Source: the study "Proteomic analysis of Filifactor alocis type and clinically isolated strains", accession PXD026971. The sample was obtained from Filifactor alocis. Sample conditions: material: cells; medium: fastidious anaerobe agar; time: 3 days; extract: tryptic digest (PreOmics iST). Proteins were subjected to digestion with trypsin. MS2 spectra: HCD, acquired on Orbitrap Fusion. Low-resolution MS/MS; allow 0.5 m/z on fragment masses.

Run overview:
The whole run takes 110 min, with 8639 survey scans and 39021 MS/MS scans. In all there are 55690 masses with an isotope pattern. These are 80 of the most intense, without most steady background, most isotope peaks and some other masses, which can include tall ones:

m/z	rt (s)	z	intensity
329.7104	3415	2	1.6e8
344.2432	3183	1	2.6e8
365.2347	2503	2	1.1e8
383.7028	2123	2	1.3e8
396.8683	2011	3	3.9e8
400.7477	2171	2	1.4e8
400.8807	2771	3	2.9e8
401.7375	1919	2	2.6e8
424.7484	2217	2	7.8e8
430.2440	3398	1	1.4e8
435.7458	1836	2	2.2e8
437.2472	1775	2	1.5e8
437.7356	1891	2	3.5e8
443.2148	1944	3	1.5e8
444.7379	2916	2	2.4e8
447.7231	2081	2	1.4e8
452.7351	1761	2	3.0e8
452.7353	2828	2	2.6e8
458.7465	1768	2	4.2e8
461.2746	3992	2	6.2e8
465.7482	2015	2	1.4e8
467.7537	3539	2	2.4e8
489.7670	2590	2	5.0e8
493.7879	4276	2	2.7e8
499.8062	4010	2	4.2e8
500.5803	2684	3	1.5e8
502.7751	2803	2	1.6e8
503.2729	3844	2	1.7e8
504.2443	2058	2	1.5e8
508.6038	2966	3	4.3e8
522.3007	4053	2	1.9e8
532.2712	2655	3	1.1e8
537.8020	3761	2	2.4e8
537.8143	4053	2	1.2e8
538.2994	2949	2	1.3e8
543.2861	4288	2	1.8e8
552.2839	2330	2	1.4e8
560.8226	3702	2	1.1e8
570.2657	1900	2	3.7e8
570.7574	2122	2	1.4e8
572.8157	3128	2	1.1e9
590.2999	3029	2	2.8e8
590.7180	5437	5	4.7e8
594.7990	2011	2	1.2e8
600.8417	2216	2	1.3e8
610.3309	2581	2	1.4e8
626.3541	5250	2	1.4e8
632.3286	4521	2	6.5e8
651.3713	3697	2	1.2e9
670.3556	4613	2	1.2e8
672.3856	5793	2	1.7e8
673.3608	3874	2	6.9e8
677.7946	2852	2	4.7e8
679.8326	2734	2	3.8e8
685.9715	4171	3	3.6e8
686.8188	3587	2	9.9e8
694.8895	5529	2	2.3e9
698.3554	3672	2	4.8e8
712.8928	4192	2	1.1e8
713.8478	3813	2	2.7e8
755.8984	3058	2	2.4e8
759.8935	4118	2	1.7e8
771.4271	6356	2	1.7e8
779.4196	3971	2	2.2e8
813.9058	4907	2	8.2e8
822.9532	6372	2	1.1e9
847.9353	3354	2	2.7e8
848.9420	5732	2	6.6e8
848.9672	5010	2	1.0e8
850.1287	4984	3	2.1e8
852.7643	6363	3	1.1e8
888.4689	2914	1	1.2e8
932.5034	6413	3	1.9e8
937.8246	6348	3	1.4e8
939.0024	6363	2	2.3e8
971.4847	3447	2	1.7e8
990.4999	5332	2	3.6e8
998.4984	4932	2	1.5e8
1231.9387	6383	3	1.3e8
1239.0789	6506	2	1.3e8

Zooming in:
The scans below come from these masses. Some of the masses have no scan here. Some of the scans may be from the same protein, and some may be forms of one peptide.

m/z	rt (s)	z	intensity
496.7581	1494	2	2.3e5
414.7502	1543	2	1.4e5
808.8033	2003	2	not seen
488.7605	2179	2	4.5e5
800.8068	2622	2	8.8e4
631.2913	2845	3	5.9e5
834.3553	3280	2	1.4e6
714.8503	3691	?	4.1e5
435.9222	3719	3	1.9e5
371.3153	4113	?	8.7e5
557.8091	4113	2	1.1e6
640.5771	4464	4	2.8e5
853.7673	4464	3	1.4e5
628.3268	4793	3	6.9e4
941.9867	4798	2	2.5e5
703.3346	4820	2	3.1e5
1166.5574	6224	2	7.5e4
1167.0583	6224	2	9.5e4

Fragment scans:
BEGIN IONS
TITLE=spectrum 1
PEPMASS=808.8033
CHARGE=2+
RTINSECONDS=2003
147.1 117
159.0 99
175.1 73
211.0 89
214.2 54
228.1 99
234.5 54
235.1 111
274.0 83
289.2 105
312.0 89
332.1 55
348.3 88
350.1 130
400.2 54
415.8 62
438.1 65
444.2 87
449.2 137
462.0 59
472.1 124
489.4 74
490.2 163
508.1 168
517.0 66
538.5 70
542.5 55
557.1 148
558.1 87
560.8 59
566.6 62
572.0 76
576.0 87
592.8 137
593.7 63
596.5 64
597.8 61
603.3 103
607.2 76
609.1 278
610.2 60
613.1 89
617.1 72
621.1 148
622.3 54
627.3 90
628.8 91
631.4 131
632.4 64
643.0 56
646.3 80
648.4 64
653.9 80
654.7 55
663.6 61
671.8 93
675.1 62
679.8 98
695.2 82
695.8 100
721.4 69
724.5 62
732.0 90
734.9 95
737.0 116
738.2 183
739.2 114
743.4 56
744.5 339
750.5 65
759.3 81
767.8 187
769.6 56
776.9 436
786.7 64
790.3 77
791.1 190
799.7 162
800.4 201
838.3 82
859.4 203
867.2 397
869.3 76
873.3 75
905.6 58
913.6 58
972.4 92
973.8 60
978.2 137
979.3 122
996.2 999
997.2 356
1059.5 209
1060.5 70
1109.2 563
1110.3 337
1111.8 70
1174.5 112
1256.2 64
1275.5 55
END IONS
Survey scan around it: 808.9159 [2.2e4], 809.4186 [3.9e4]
Interpreted peaks:
175.1 y1
289.2 y2
449.2 y3
609.1 y4
738.2 y5
867.2 y6
996.2 y7
1109.2 y8
628.8 y9(2+)
159.0 b2
274.0 b3
508.1 b5
621.1 b6
799.7 precursor-H2O(2+)
610.2 y4 iso1
739.2 y5 iso1
997.2 y7 iso1
1110.3 y8 iso1
Candidate: SADSM(+15.99)IEEEC(+57.02)C(+57.02)NR (firm, 99%)
Protein: Tetratricopeptide repeat protein (HMPREF0389_01253, D6GT16)

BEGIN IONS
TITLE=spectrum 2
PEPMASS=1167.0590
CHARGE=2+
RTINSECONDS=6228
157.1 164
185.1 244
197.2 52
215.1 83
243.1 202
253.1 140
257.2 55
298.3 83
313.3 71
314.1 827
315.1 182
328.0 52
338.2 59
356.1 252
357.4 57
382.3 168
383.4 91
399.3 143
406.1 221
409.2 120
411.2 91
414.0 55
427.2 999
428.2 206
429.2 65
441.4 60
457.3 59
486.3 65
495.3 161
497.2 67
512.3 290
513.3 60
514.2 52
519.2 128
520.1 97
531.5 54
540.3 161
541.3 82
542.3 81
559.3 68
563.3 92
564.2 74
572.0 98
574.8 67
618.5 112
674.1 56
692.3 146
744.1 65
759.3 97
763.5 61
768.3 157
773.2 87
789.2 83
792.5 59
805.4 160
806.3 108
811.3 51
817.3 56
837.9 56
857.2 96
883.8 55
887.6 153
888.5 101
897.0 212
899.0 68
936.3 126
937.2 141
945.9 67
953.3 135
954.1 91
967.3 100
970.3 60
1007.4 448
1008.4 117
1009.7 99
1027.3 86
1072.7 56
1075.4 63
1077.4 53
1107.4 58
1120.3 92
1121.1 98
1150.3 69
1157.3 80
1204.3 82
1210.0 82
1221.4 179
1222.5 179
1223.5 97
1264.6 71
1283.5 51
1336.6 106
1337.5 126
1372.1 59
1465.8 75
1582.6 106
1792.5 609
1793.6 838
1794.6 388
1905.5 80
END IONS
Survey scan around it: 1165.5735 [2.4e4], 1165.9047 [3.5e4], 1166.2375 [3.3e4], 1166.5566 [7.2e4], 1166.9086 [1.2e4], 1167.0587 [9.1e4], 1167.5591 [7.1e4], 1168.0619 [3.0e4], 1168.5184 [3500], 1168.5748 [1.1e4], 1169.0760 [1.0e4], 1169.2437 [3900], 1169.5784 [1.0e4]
Interpreted peaks:
563.3 y4
692.3 y5
805.4 y6
936.3 y7
1007.4 y8
1221.4 y10
1336.6 y11
1465.8 y12
1792.5 y15
897.0 y15(2+)
953.3 y16(2+)
185.1 b2
314.1 b3
427.2 b4
540.3 b5
409.2 b4-H2O
399.3 a4
512.3 a5
157.1 a2 or y1-H2O
1157.3 precursor-H2O(2+)
428.2 b4 iso1
806.3 y6 iso1
1008.4 y8 iso1
1793.6 y15 iso1
Candidate: ALELLPDDEDTIAMIELC(+57.02)DR picked at isotope +1 (firm, 99%)
Protein: Tetratricopeptide repeat protein (HMPREF0389_01253, D6GT16)

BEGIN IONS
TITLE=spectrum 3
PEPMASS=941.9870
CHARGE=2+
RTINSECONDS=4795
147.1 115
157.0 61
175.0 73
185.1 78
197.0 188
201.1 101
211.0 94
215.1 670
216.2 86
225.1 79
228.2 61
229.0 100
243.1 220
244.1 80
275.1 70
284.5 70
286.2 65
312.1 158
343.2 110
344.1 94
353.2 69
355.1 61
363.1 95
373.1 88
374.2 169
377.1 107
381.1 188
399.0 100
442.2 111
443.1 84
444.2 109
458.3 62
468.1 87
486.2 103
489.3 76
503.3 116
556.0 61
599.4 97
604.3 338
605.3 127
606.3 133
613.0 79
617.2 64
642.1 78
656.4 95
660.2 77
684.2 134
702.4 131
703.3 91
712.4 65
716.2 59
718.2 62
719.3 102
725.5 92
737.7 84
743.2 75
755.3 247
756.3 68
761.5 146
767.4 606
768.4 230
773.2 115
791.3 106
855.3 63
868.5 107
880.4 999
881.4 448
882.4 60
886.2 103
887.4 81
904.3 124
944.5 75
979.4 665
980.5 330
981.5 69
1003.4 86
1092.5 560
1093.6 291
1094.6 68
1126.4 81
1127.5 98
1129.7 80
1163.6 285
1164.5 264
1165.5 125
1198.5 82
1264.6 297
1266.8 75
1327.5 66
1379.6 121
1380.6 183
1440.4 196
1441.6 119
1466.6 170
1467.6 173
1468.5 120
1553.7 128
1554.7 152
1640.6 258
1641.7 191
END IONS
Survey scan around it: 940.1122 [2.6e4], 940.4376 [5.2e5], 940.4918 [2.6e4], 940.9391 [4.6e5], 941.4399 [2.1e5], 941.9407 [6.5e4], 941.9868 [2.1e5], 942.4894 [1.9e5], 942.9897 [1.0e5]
Interpreted peaks:
147.1 y1
275.1 y2
374.2 y3
503.3 y4
604.3 y5
767.4 y6
880.4 y7
979.4 y8
1092.5 y9
1163.6 y10
1264.6 y11
1379.6 y12
1466.6 y13
1553.7 y14
1640.6 y15
243.1 b2
791.3 b8
904.3 b9
1003.4 b10
1380.6 b13
225.1 b2-H2O
312.1 b3-H2O
399.0 b4-H2O
773.2 b8-H2O
215.1 a2
486.2 b5-H2O or y4-NH3
605.3 y5 iso1
768.4 y6 iso1
881.4 y7 iso1
980.5 y8 iso1
1093.6 y9 iso1
1164.5 y10 iso1
1467.6 y13 iso1
1554.7 y14 iso1
1641.7 y15 iso1
Candidate: EISSSDTALVLYTEVQK (firm, 99%)
Protein: Tetratricopeptide repeat protein (HMPREF0389_01253, D6GT16)

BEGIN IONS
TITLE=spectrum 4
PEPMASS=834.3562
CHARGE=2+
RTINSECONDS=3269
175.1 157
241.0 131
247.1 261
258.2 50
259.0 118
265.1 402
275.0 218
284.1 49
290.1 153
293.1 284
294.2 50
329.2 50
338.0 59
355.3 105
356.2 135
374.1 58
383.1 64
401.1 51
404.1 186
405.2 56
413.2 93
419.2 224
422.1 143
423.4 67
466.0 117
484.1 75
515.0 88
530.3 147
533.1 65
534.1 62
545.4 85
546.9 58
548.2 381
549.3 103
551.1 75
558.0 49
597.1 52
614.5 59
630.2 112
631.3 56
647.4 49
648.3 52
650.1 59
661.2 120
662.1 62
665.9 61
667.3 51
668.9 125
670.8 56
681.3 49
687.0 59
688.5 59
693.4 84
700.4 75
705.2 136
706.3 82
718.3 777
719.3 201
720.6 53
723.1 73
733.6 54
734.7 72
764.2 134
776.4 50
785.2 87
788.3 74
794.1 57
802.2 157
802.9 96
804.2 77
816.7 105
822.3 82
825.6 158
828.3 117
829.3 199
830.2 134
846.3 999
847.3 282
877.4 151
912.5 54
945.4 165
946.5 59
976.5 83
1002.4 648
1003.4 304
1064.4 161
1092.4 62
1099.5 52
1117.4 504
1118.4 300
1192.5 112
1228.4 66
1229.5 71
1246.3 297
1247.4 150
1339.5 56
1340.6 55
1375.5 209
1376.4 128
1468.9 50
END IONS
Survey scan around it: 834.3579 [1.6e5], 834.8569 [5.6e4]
Interpreted peaks:
175.1 y1
290.1 y2
419.2 y3
548.2 y4
661.2 y5
718.3 y6
846.3 y7
945.4 y8
1002.4 y9
1117.4 y10
1375.5 y12
293.1 b2
422.1 b3
551.1 b4
723.1 b6
822.3 b7
401.1 y3-H2O
828.3 y7-H2O
829.3 y7-NH3
1099.5 y10-H2O
1229.5 y11-NH3
275.0 b2-H2O
404.1 b3-H2O
533.1 b4-H2O
648.3 b5-H2O
705.2 b6-H2O
804.2 b7-H2O
265.1 a2
825.6 precursor-H2O(2+)
405.2 b3-H2O iso1
549.3 y4 iso1
662.1 y5 iso1
706.3 b6-H2O iso1
719.3 y6 iso1
830.2 y7-NH3 iso1
847.3 y7 iso1
946.5 y8 iso1
1003.4 y9 iso1
1118.4 y10 iso1
1376.4 y12 iso1
Candidate: EYEEDGVQGLEEDR (firm, 99%)
Protein: Tetratricopeptide repeat protein (HMPREF0389_01253, D6GT16)

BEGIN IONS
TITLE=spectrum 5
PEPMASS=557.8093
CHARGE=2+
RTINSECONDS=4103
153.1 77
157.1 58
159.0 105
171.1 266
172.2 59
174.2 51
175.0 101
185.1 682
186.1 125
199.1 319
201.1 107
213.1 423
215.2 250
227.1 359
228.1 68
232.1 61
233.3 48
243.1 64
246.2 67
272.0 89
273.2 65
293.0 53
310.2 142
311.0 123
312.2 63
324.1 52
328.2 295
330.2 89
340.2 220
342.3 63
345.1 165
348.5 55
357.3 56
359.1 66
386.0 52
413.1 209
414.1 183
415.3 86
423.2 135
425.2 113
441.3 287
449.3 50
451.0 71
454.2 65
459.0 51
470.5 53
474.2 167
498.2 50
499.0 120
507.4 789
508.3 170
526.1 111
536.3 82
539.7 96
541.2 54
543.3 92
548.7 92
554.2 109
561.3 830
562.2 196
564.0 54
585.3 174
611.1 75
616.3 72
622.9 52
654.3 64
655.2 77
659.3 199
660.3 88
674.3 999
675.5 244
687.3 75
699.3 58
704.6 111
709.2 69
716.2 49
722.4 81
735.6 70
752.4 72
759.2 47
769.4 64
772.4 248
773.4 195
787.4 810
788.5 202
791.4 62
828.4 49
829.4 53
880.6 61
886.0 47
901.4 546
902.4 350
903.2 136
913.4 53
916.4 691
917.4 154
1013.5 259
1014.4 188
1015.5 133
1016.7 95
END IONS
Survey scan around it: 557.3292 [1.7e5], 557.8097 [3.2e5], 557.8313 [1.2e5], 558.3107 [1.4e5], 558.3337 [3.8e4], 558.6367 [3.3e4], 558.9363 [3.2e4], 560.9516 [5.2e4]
Interpreted peaks:
175.0 y1
232.1 y2
345.1 y3
474.2 y4
561.3 y5
674.3 y6
787.4 y7
916.4 y8
1013.5 y9
507.4 y9(2+)
199.1 b2
328.2 b3
441.3 b4
554.2 b5
157.1 y1-H2O
215.2 y2-NH3
769.4 y7-H2O
310.2 b3-H2O
423.2 b4-H2O
536.3 b5-H2O
752.4 b7-H2O
171.1 a2
413.1 a4
548.7 precursor-H2O(2+)
562.2 y5 iso1
675.5 y6 iso1
788.5 y7 iso1
917.4 y8 iso1
1014.4 y9 iso1
Candidate: TPELLSELGR (firm, 99%)
Protein: Tetratricopeptide repeat protein (HMPREF0389_01253, D6GT16)

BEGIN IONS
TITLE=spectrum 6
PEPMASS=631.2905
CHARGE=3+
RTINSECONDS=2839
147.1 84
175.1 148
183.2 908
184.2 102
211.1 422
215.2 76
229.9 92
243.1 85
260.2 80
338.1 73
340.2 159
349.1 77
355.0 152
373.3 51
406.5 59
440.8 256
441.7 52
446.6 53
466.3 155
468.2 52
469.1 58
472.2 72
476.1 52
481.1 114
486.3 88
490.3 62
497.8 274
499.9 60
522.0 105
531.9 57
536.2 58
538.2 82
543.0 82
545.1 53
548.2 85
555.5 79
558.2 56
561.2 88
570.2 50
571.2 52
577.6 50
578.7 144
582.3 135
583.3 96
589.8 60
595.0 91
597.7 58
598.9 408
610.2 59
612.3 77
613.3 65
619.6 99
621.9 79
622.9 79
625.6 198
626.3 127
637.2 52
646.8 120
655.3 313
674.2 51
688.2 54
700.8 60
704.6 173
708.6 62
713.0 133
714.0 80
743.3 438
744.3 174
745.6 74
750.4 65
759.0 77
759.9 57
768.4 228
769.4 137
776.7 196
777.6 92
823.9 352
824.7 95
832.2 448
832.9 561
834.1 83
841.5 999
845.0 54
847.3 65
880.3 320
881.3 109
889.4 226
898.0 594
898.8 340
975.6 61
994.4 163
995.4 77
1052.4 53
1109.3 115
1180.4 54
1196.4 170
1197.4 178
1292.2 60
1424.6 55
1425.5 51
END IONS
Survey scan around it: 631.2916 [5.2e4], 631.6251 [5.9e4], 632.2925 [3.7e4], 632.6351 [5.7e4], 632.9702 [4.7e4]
Interpreted peaks:
175.1 y1
338.1 y2
466.3 y3
743.3 y5
880.3 y6
994.4 y7
1109.3 y8
1196.4 y9
598.9 y9(2+)
655.3 y10(2+)
1424.6 y11
713.0 y11(2+)
776.7 y12(2+)
841.5 y13(2+)
561.2 y13(3+)
898.0 y14(2+)
211.1 b2
340.2 b3
468.2 b4
183.2 a2
440.8 y6(2+) or b8-H2O(2+)
497.8 y7(2+) or b9-H2O(2+)
625.6 precursor-H2O(3+)
744.3 y5 iso1
881.3 y6 iso1
1425.5 y11 iso1
Candidate: PLEQDLSDNHNYQYR (firm, 99%)
Protein: Tetratricopeptide repeat protein (HMPREF0389_01253, D6GT16)

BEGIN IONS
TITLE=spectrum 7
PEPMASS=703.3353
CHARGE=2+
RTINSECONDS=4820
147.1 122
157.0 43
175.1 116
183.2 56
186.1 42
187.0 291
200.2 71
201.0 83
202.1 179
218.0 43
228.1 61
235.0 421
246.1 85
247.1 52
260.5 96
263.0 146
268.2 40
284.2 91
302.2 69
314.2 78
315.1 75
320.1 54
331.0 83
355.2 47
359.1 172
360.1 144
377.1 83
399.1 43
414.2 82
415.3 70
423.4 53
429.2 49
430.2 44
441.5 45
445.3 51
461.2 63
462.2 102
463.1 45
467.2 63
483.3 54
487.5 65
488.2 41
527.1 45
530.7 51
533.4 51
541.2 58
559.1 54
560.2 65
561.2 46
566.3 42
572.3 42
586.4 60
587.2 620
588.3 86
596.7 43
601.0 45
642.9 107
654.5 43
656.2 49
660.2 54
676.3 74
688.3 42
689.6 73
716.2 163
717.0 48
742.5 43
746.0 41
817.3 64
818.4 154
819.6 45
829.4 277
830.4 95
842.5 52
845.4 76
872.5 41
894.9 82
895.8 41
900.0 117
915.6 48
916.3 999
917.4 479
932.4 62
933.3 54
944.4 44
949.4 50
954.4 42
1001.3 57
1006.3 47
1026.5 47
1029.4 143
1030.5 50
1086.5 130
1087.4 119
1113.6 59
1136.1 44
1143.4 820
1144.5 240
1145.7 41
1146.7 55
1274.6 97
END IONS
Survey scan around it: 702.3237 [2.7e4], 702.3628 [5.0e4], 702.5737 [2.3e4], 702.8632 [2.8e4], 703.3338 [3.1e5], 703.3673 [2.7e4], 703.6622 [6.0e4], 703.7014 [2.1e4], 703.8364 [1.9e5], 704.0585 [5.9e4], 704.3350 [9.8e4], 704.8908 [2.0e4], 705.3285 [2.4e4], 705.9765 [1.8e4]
Interpreted peaks:
175.1 y1
587.2 y4
716.2 y5
829.4 y6
916.3 y7
1029.4 y8
1086.5 y9
1143.4 y10
1274.6 y11
263.0 b2
320.1 b3
377.1 b4
157.0 y1-H2O
359.1 b4-H2O
559.1 b6-H2O
235.0 a2
462.2 a5
588.3 y4 iso1
717.0 y5 iso1
830.4 y6 iso1
917.4 y7 iso1
1030.5 y8 iso1
1144.5 y10 iso1
Candidate: MMGGISLEPWER (firm, 99%)
Protein: Tetratricopeptide repeat protein (HMPREF0389_01253, D6GT16)

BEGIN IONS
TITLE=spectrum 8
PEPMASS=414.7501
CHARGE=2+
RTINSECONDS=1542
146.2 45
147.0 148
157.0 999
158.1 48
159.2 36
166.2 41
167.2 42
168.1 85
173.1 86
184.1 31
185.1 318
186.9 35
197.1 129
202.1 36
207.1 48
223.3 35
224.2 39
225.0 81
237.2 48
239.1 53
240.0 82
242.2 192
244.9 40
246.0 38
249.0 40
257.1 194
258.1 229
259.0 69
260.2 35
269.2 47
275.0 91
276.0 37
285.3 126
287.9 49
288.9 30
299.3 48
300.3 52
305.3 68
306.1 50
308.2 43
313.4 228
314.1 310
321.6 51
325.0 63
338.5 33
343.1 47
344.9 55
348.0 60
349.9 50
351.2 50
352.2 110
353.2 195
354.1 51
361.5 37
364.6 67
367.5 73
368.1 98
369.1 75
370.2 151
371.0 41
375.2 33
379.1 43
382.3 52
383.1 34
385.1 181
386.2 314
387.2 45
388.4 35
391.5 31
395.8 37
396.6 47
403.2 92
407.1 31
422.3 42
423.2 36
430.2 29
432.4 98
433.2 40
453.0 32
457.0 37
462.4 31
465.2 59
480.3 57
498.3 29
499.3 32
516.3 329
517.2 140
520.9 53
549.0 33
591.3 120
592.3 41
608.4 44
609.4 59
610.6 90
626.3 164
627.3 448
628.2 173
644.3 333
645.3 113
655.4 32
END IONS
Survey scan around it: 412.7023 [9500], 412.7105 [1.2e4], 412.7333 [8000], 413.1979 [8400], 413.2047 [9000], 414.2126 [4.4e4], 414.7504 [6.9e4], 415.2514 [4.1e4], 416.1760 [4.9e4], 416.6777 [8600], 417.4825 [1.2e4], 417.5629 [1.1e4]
Interpreted peaks:
147.0 y1
275.0 y2
403.2 y3
516.3 y4
644.3 y5
185.1 b2
257.1 y2-H2O
258.1 y2-NH3
385.1 y3-H2O
386.2 y3-NH3
499.3 y4-NH3
627.3 y5-NH3
157.0 a2
387.2 y3-NH3 iso1
517.2 y4 iso1
628.2 y5-NH3 iso1
645.3 y5 iso1
Candidate: ALQLQQK (good, 95%)
Protein: Tetratricopeptide repeat protein (HMPREF0389_01253, D6GT16)

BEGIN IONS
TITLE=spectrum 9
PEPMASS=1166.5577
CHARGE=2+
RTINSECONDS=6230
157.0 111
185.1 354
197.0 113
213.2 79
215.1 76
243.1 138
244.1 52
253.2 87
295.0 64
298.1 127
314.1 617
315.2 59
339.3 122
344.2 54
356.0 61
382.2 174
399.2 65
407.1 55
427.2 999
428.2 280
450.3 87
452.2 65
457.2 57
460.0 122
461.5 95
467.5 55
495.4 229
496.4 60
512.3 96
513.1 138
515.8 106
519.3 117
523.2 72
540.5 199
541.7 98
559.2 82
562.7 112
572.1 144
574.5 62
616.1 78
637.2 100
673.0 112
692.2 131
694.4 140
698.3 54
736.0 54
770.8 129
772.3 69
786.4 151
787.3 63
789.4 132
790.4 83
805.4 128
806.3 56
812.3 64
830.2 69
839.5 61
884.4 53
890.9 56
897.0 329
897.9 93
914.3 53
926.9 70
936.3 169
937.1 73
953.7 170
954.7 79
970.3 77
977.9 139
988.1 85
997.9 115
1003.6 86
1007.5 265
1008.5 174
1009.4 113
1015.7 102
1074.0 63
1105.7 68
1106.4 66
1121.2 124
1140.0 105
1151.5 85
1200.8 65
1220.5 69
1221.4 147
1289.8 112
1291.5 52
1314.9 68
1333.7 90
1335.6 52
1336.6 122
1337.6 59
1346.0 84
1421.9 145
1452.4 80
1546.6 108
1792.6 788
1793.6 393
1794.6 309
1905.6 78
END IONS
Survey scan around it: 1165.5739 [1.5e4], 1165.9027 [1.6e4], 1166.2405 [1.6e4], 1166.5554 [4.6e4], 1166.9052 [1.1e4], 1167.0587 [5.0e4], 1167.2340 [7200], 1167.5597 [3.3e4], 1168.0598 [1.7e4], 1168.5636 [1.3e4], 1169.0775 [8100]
Interpreted peaks:
450.3 y3
692.2 y5
805.4 y6
936.3 y7
1007.5 y8
1221.4 y10
1336.6 y11
1792.6 y15
897.0 y15(2+)
953.7 y16(2+)
185.1 b2
314.1 b3
427.2 b4
540.5 b5
637.2 b6
399.2 a4
512.3 a5
157.0 a2 or y1-H2O
428.2 b4 iso1
806.3 y6 iso1
1008.5 y8 iso1
1337.6 y11 iso1
1793.6 y15 iso1
Candidate: ALELLPDDEDTIAMIELC(+57.02)DR (firm, 99%)
Protein: Tetratricopeptide repeat protein (HMPREF0389_01253, D6GT16)

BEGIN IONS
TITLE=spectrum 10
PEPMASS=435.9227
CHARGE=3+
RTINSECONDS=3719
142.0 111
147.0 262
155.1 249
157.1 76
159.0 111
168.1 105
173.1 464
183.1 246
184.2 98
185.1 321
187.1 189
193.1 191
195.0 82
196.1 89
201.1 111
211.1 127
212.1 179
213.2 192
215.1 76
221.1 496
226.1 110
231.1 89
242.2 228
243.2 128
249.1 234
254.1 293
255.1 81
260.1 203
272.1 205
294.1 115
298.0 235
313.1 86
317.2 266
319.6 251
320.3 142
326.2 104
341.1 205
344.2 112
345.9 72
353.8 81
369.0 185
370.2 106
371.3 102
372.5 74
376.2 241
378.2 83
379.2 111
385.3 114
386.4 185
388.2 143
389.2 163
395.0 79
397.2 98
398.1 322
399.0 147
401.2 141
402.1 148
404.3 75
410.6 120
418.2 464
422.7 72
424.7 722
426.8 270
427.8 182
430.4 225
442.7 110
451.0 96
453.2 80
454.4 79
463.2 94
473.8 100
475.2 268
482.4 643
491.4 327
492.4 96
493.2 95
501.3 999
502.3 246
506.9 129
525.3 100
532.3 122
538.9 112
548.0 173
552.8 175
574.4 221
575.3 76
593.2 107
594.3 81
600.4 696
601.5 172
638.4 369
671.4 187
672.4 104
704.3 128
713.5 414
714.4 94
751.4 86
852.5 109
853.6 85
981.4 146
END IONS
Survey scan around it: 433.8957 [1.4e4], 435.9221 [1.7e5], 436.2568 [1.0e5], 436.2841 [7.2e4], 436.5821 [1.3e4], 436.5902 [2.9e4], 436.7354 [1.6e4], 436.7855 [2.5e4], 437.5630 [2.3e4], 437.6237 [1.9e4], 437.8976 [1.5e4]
Interpreted peaks:
147.0 y1
260.1 y2
388.2 y3
501.3 y4
638.4 y5
319.6 y5(2+)
751.4 y6
376.2 y6(2+)
852.5 y7
426.8 y7(2+)
981.4 y8
491.4 y8(2+)
548.0 y9(2+)
398.1 y10(3+)
212.1 b2
502.3 y4 iso1
Candidate: NPLETIHLQIK (firm, 99%)
Protein: Tetratricopeptide repeat protein (HMPREF0389_01253, D6GT16)

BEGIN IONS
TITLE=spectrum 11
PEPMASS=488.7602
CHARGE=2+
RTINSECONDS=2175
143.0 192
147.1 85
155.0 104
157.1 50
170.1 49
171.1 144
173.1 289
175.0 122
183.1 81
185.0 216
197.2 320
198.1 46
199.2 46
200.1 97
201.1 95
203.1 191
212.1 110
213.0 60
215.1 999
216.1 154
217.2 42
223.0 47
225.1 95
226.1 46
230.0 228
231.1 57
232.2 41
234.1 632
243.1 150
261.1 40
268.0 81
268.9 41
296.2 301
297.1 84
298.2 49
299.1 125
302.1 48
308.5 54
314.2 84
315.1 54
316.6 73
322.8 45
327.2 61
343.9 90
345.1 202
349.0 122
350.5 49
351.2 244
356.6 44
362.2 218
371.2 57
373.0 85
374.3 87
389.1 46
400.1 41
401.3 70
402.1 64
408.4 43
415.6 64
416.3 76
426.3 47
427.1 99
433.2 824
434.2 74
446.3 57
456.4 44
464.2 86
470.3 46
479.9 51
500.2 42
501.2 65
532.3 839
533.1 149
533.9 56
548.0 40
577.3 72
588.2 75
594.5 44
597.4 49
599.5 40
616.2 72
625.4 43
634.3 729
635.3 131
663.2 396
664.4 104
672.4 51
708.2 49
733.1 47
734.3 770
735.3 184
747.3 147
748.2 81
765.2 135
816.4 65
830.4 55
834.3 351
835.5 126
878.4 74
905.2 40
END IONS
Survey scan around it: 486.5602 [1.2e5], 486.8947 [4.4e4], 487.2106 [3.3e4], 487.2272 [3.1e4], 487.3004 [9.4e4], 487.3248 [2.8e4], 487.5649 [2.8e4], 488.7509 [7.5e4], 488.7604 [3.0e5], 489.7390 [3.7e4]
Interpreted peaks:
147.1 y1
234.1 y2
362.2 y3
433.2 y4
532.3 y5
663.2 y6
734.3 y7
243.1 b2
314.2 b3
345.1 y3-NH3
225.1 b2-H2O
296.2 b3-H2O
427.1 b4-H2O
215.1 a2
434.2 y4 iso1
533.1 y5 iso1
664.4 y6 iso1
735.3 y7 iso1
Candidate: EIAMVAQSK (firm, 99%)
Protein: Tetratricopeptide repeat protein (HMPREF0389_01253, D6GT16)

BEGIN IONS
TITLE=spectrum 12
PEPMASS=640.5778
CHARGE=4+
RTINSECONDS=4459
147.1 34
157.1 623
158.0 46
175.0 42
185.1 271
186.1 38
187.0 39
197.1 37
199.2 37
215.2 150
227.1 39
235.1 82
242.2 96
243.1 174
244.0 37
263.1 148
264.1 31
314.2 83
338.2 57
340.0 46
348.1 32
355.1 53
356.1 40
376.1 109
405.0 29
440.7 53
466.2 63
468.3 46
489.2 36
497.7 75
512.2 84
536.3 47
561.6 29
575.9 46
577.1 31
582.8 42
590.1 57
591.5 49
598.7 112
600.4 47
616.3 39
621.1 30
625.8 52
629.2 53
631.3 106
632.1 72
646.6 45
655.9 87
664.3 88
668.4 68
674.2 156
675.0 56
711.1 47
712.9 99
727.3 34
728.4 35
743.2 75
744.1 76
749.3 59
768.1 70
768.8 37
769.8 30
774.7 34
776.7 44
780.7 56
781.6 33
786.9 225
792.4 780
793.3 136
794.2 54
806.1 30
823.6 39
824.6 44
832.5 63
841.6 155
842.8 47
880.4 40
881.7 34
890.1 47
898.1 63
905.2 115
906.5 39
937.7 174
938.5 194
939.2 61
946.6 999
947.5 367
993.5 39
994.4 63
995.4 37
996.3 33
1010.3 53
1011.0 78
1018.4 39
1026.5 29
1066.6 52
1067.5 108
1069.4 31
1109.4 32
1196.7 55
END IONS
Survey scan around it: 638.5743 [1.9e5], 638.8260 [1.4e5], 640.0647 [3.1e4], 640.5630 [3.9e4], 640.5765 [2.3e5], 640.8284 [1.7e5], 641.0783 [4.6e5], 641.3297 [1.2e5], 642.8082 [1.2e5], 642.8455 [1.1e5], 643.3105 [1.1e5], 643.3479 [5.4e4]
Relative to scan 6, this peptide measures about 667.43 Da heavier. The peaks in common include scan 6's y3, y5, y6, y7, y8, y9(2+), y11(2+) and y13(2+).
Interpreted peaks:
175.0 y1
338.2 y2
466.2 y3
629.2 y4
743.2 y5
880.4 y6
994.4 y7
1109.4 y8
598.7 y9(2+)
712.9 y11(2+)
841.6 y13(2+)
946.6 y15(2+)
631.3 y15(3+)
1067.5 y17(2+)
792.4 y19(3+)
185.1 b2
314.2 b3
668.4 b6
937.7 y15-H2O(2+)
157.1 a2 or y1-H2O
674.2 y16(3+) or b12-NH3(2+)
995.4 y7 iso1
Candidate: AIEILKPLEQDLSDNHNYQYR (firm, 99%)
Protein: Tetratricopeptide repeat protein (HMPREF0389_01253, D6GT16)

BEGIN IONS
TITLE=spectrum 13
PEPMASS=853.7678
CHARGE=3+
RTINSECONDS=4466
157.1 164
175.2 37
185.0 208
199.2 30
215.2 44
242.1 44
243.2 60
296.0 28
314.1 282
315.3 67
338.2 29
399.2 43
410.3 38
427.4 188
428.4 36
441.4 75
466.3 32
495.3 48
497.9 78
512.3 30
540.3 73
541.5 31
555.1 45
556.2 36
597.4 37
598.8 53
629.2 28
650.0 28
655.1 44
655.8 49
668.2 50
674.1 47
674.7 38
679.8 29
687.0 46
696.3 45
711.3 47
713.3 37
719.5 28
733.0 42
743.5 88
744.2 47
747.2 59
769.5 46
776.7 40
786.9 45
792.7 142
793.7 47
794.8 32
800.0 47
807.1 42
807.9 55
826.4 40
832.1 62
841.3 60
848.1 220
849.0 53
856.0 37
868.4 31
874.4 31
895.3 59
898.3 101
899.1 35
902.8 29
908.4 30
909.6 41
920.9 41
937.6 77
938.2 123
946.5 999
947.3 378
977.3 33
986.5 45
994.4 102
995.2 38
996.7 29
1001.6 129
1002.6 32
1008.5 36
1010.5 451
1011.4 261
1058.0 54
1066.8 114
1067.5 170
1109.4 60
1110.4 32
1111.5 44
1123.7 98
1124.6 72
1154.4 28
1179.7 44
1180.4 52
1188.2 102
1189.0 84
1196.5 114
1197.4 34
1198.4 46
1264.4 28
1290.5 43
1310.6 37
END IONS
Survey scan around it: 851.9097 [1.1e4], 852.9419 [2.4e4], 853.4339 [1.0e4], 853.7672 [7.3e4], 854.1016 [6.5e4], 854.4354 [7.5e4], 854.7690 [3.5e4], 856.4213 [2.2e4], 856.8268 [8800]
The same neutral mass as scan 12, at another charge and at about the same time. Shared peaks include scan 12's y1, y2, y7, y8, y13(2+), y15(2+), y17(2+) and y19(3+).
Interpreted peaks:
175.2 y1
338.2 y2
994.4 y7
1109.4 y8
1196.5 y9
841.3 y13(2+)
898.3 y14(2+)
946.5 y15(2+)
1010.5 y16(2+)
1067.5 y17(2+)
1123.7 y18(2+)
1188.2 y19(2+)
792.7 y19(3+)
185.0 b2
314.1 b3
427.4 b4
540.3 b5
1111.5 b19(2+)
977.3 y7-NH3
1001.6 y16-H2O(2+)
157.1 a2
743.5 y5 or y18-H2O(3+)
428.4 b4 iso1
541.5 b5 iso1
995.2 y7 iso1
1110.4 y8 iso1
1197.4 y9 iso1
Candidate: AIEILKPLEQDLSDNHNYQYR (firm, 99%)
Protein: Tetratricopeptide repeat protein (HMPREF0389_01253, D6GT16)

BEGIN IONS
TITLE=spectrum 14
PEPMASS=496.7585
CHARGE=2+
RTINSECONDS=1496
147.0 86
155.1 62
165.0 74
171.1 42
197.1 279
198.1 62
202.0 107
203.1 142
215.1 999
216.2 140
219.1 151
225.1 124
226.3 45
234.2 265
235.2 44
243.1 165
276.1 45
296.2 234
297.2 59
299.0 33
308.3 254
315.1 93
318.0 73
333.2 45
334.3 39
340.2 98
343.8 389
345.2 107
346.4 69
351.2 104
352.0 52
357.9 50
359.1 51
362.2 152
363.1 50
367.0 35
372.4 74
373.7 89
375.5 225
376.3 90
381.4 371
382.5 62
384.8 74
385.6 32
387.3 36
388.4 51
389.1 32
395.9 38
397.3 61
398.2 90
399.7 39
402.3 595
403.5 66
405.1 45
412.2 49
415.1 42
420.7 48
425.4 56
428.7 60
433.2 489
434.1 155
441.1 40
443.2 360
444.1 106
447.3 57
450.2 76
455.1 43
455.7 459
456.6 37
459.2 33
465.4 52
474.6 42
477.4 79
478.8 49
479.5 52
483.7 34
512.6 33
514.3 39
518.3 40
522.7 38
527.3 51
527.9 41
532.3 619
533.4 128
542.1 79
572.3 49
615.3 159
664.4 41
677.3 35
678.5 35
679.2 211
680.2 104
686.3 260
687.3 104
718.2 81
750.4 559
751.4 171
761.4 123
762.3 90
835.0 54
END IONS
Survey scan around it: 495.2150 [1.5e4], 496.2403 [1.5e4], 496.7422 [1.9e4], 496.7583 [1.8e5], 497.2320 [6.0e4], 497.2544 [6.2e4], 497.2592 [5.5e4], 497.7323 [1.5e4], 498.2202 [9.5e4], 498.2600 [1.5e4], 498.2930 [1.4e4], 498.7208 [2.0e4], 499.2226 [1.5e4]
Compared with scan 11, the neutral mass is about 16.00 Da heavier. The peaks in common include scan 11's b2, y1, y2, y3, y4 and y5. Shifted by that mass: scan 11's y6 to 679.2, y7 to 750.4.
Interpreted peaks:
147.0 y1
234.2 y2
362.2 y3
433.2 y4
532.3 y5
679.2 y6
340.2 y6(2+)
750.4 y7
243.1 b2
345.2 y3-NH3
514.3 y5-H2O
225.1 b2-H2O
296.2 b3-H2O
443.2 b4-H2O
215.1 a2
363.1 y3 iso1
434.1 y4 iso1
444.1 b4-H2O iso1
533.4 y5 iso1
680.2 y6 iso1
751.4 y7 iso1
Candidate: EIAM(+15.99)VAQSK (firm, 99%)
Protein: Tetratricopeptide repeat protein (HMPREF0389_01253, D6GT16)

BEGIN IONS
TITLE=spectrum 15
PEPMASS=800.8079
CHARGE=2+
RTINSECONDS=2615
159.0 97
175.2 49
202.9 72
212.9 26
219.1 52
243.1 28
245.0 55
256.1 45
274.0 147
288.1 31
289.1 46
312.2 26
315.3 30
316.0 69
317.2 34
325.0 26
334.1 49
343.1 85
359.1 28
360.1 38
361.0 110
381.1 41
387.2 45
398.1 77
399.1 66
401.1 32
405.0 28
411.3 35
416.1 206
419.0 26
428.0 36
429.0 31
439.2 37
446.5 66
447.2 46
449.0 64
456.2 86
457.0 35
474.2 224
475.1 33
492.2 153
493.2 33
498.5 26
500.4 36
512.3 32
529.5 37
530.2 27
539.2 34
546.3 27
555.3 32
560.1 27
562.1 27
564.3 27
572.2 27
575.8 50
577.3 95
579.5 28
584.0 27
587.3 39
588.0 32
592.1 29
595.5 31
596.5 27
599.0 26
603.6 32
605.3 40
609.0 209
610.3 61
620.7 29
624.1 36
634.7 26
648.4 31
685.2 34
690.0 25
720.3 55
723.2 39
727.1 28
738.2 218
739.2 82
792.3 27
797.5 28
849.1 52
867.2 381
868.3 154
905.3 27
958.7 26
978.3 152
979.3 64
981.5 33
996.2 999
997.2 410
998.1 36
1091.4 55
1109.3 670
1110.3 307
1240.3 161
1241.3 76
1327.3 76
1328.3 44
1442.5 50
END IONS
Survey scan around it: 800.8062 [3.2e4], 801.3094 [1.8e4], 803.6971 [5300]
Against scan 1, the neutral mass is about 15.99 Da lighter. Recurring here: scan 1's y1, y2, y3, y4, y5, y6, y7 and y8. Shifted by that mass: that scan's b5 to 492.2, b6 to 605.3.
Interpreted peaks:
175.2 y1
289.1 y2
449.0 y3
609.0 y4
738.2 y5
867.2 y6
996.2 y7
1109.3 y8
1240.3 y9
1327.3 y10
1442.5 y11
159.0 b2
274.0 b3
361.0 b4
492.2 b5
605.3 b6
592.1 y4-NH3
849.1 y6-H2O
978.3 y7-H2O
256.1 b3-H2O
343.1 b4-H2O
474.2 b5-H2O
587.3 b6-H2O
475.1 b5-H2O iso1
493.2 b5 iso1
739.2 y5 iso1
868.3 y6 iso1
997.2 y7 iso1
1110.3 y8 iso1
1241.3 y9 iso1
1328.3 y10 iso1
Candidate: SADSMIEEEC(+57.02)C(+57.02)NR (firm, 99%)
Protein: Tetratricopeptide repeat protein (HMPREF0389_01253, D6GT16)

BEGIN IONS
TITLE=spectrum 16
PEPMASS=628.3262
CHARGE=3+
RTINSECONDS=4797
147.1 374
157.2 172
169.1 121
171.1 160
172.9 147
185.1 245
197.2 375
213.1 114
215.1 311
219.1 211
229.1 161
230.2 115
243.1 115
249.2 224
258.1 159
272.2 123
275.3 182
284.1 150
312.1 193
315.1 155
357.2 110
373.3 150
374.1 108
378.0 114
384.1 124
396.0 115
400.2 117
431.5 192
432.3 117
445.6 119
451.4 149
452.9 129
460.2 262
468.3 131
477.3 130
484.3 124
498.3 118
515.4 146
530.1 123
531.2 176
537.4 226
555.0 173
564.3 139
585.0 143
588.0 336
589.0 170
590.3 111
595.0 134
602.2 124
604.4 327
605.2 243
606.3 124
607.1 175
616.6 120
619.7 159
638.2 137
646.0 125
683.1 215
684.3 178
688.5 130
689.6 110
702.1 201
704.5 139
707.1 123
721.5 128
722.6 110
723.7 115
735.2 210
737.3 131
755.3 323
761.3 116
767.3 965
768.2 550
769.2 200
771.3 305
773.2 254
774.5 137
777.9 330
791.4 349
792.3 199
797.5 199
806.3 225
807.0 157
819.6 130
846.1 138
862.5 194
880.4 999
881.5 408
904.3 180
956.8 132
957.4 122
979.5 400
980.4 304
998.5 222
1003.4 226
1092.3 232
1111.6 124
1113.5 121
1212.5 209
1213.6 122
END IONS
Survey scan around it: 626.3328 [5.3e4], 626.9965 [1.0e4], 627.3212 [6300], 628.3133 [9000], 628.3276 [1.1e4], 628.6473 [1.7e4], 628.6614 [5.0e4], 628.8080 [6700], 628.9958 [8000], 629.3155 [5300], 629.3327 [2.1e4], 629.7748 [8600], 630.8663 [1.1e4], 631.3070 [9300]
Same neutral mass as scan 3, in a different charge state and at about the same time. Recurring here: scan 3's b9, b10, y1, y2, y5, y6, y7 and y8.
Interpreted peaks:
147.1 y1
275.3 y2
604.4 y5
767.3 y6
880.4 y7
979.5 y8
777.9 y14(2+)
243.1 b2
791.4 b8
904.3 b9
452.9 b9(2+)
1003.4 b10
755.3 b14(2+)
258.1 y2-NH3
312.1 b3-H2O
773.2 b8-H2O
215.1 a2
768.2 y6 iso1
792.3 b8 iso1
881.5 y7 iso1
980.4 y8 iso1
Candidate: EISSSDTALVLYTEVQK (firm, 99%)
Protein: Tetratricopeptide repeat protein (HMPREF0389_01253, D6GT16)

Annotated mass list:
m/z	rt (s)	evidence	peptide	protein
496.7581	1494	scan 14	EIAM(+15.99)VAQSK	Tetratricopeptide repeat protein (D6GT16)
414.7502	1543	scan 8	ALQLQQK	Tetratricopeptide repeat protein (D6GT16)
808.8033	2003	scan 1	SADSM(+15.99)IEEEC(+57.02)C(+57.02)NR	Tetratricopeptide repeat protein (D6GT16)
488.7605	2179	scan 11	EIAMVAQSK	Tetratricopeptide repeat protein (D6GT16)
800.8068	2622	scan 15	SADSMIEEEC(+57.02)C(+57.02)NR	Tetratricopeptide repeat protein (D6GT16)
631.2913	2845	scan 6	PLEQDLSDNHNYQYR	Tetratricopeptide repeat protein (D6GT16)
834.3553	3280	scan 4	EYEEDGVQGLEEDR	Tetratricopeptide repeat protein (D6GT16)
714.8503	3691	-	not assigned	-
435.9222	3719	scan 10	NPLETIHLQIK	Tetratricopeptide repeat protein (D6GT16)
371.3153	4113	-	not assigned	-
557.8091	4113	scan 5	TPELLSELGR	Tetratricopeptide repeat protein (D6GT16)
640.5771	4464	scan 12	AIEILKPLEQDLSDNHNYQYR	Tetratricopeptide repeat protein (D6GT16)
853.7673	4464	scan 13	AIEILKPLEQDLSDNHNYQYR	Tetratricopeptide repeat protein (D6GT16)
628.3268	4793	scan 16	EISSSDTALVLYTEVQK	Tetratricopeptide repeat protein (D6GT16)
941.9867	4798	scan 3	EISSSDTALVLYTEVQK	Tetratricopeptide repeat protein (D6GT16)
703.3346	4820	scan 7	MMGGISLEPWER	Tetratricopeptide repeat protein (D6GT16)
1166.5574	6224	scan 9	ALELLPDDEDTIAMIELC(+57.02)DR	Tetratricopeptide repeat protein (D6GT16)
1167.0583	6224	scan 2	ALELLPDDEDTIAMIELC(+57.02)DR picked at isotope +1	Tetratricopeptide repeat protein (D6GT16)

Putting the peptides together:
- Scans 1, 2, 3, 4, 5, 6, 7, 8, 9, 10, 11, 12, 13, 14, 15 and 16: 11 peptides of Tetratricopeptide repeat protein (HMPREF0389_01253, D6GT16). These scans cover residues 61-70, 76-109, 130-161, 245-272, 297-305, 429-442 and 507-513 of its 608 residues.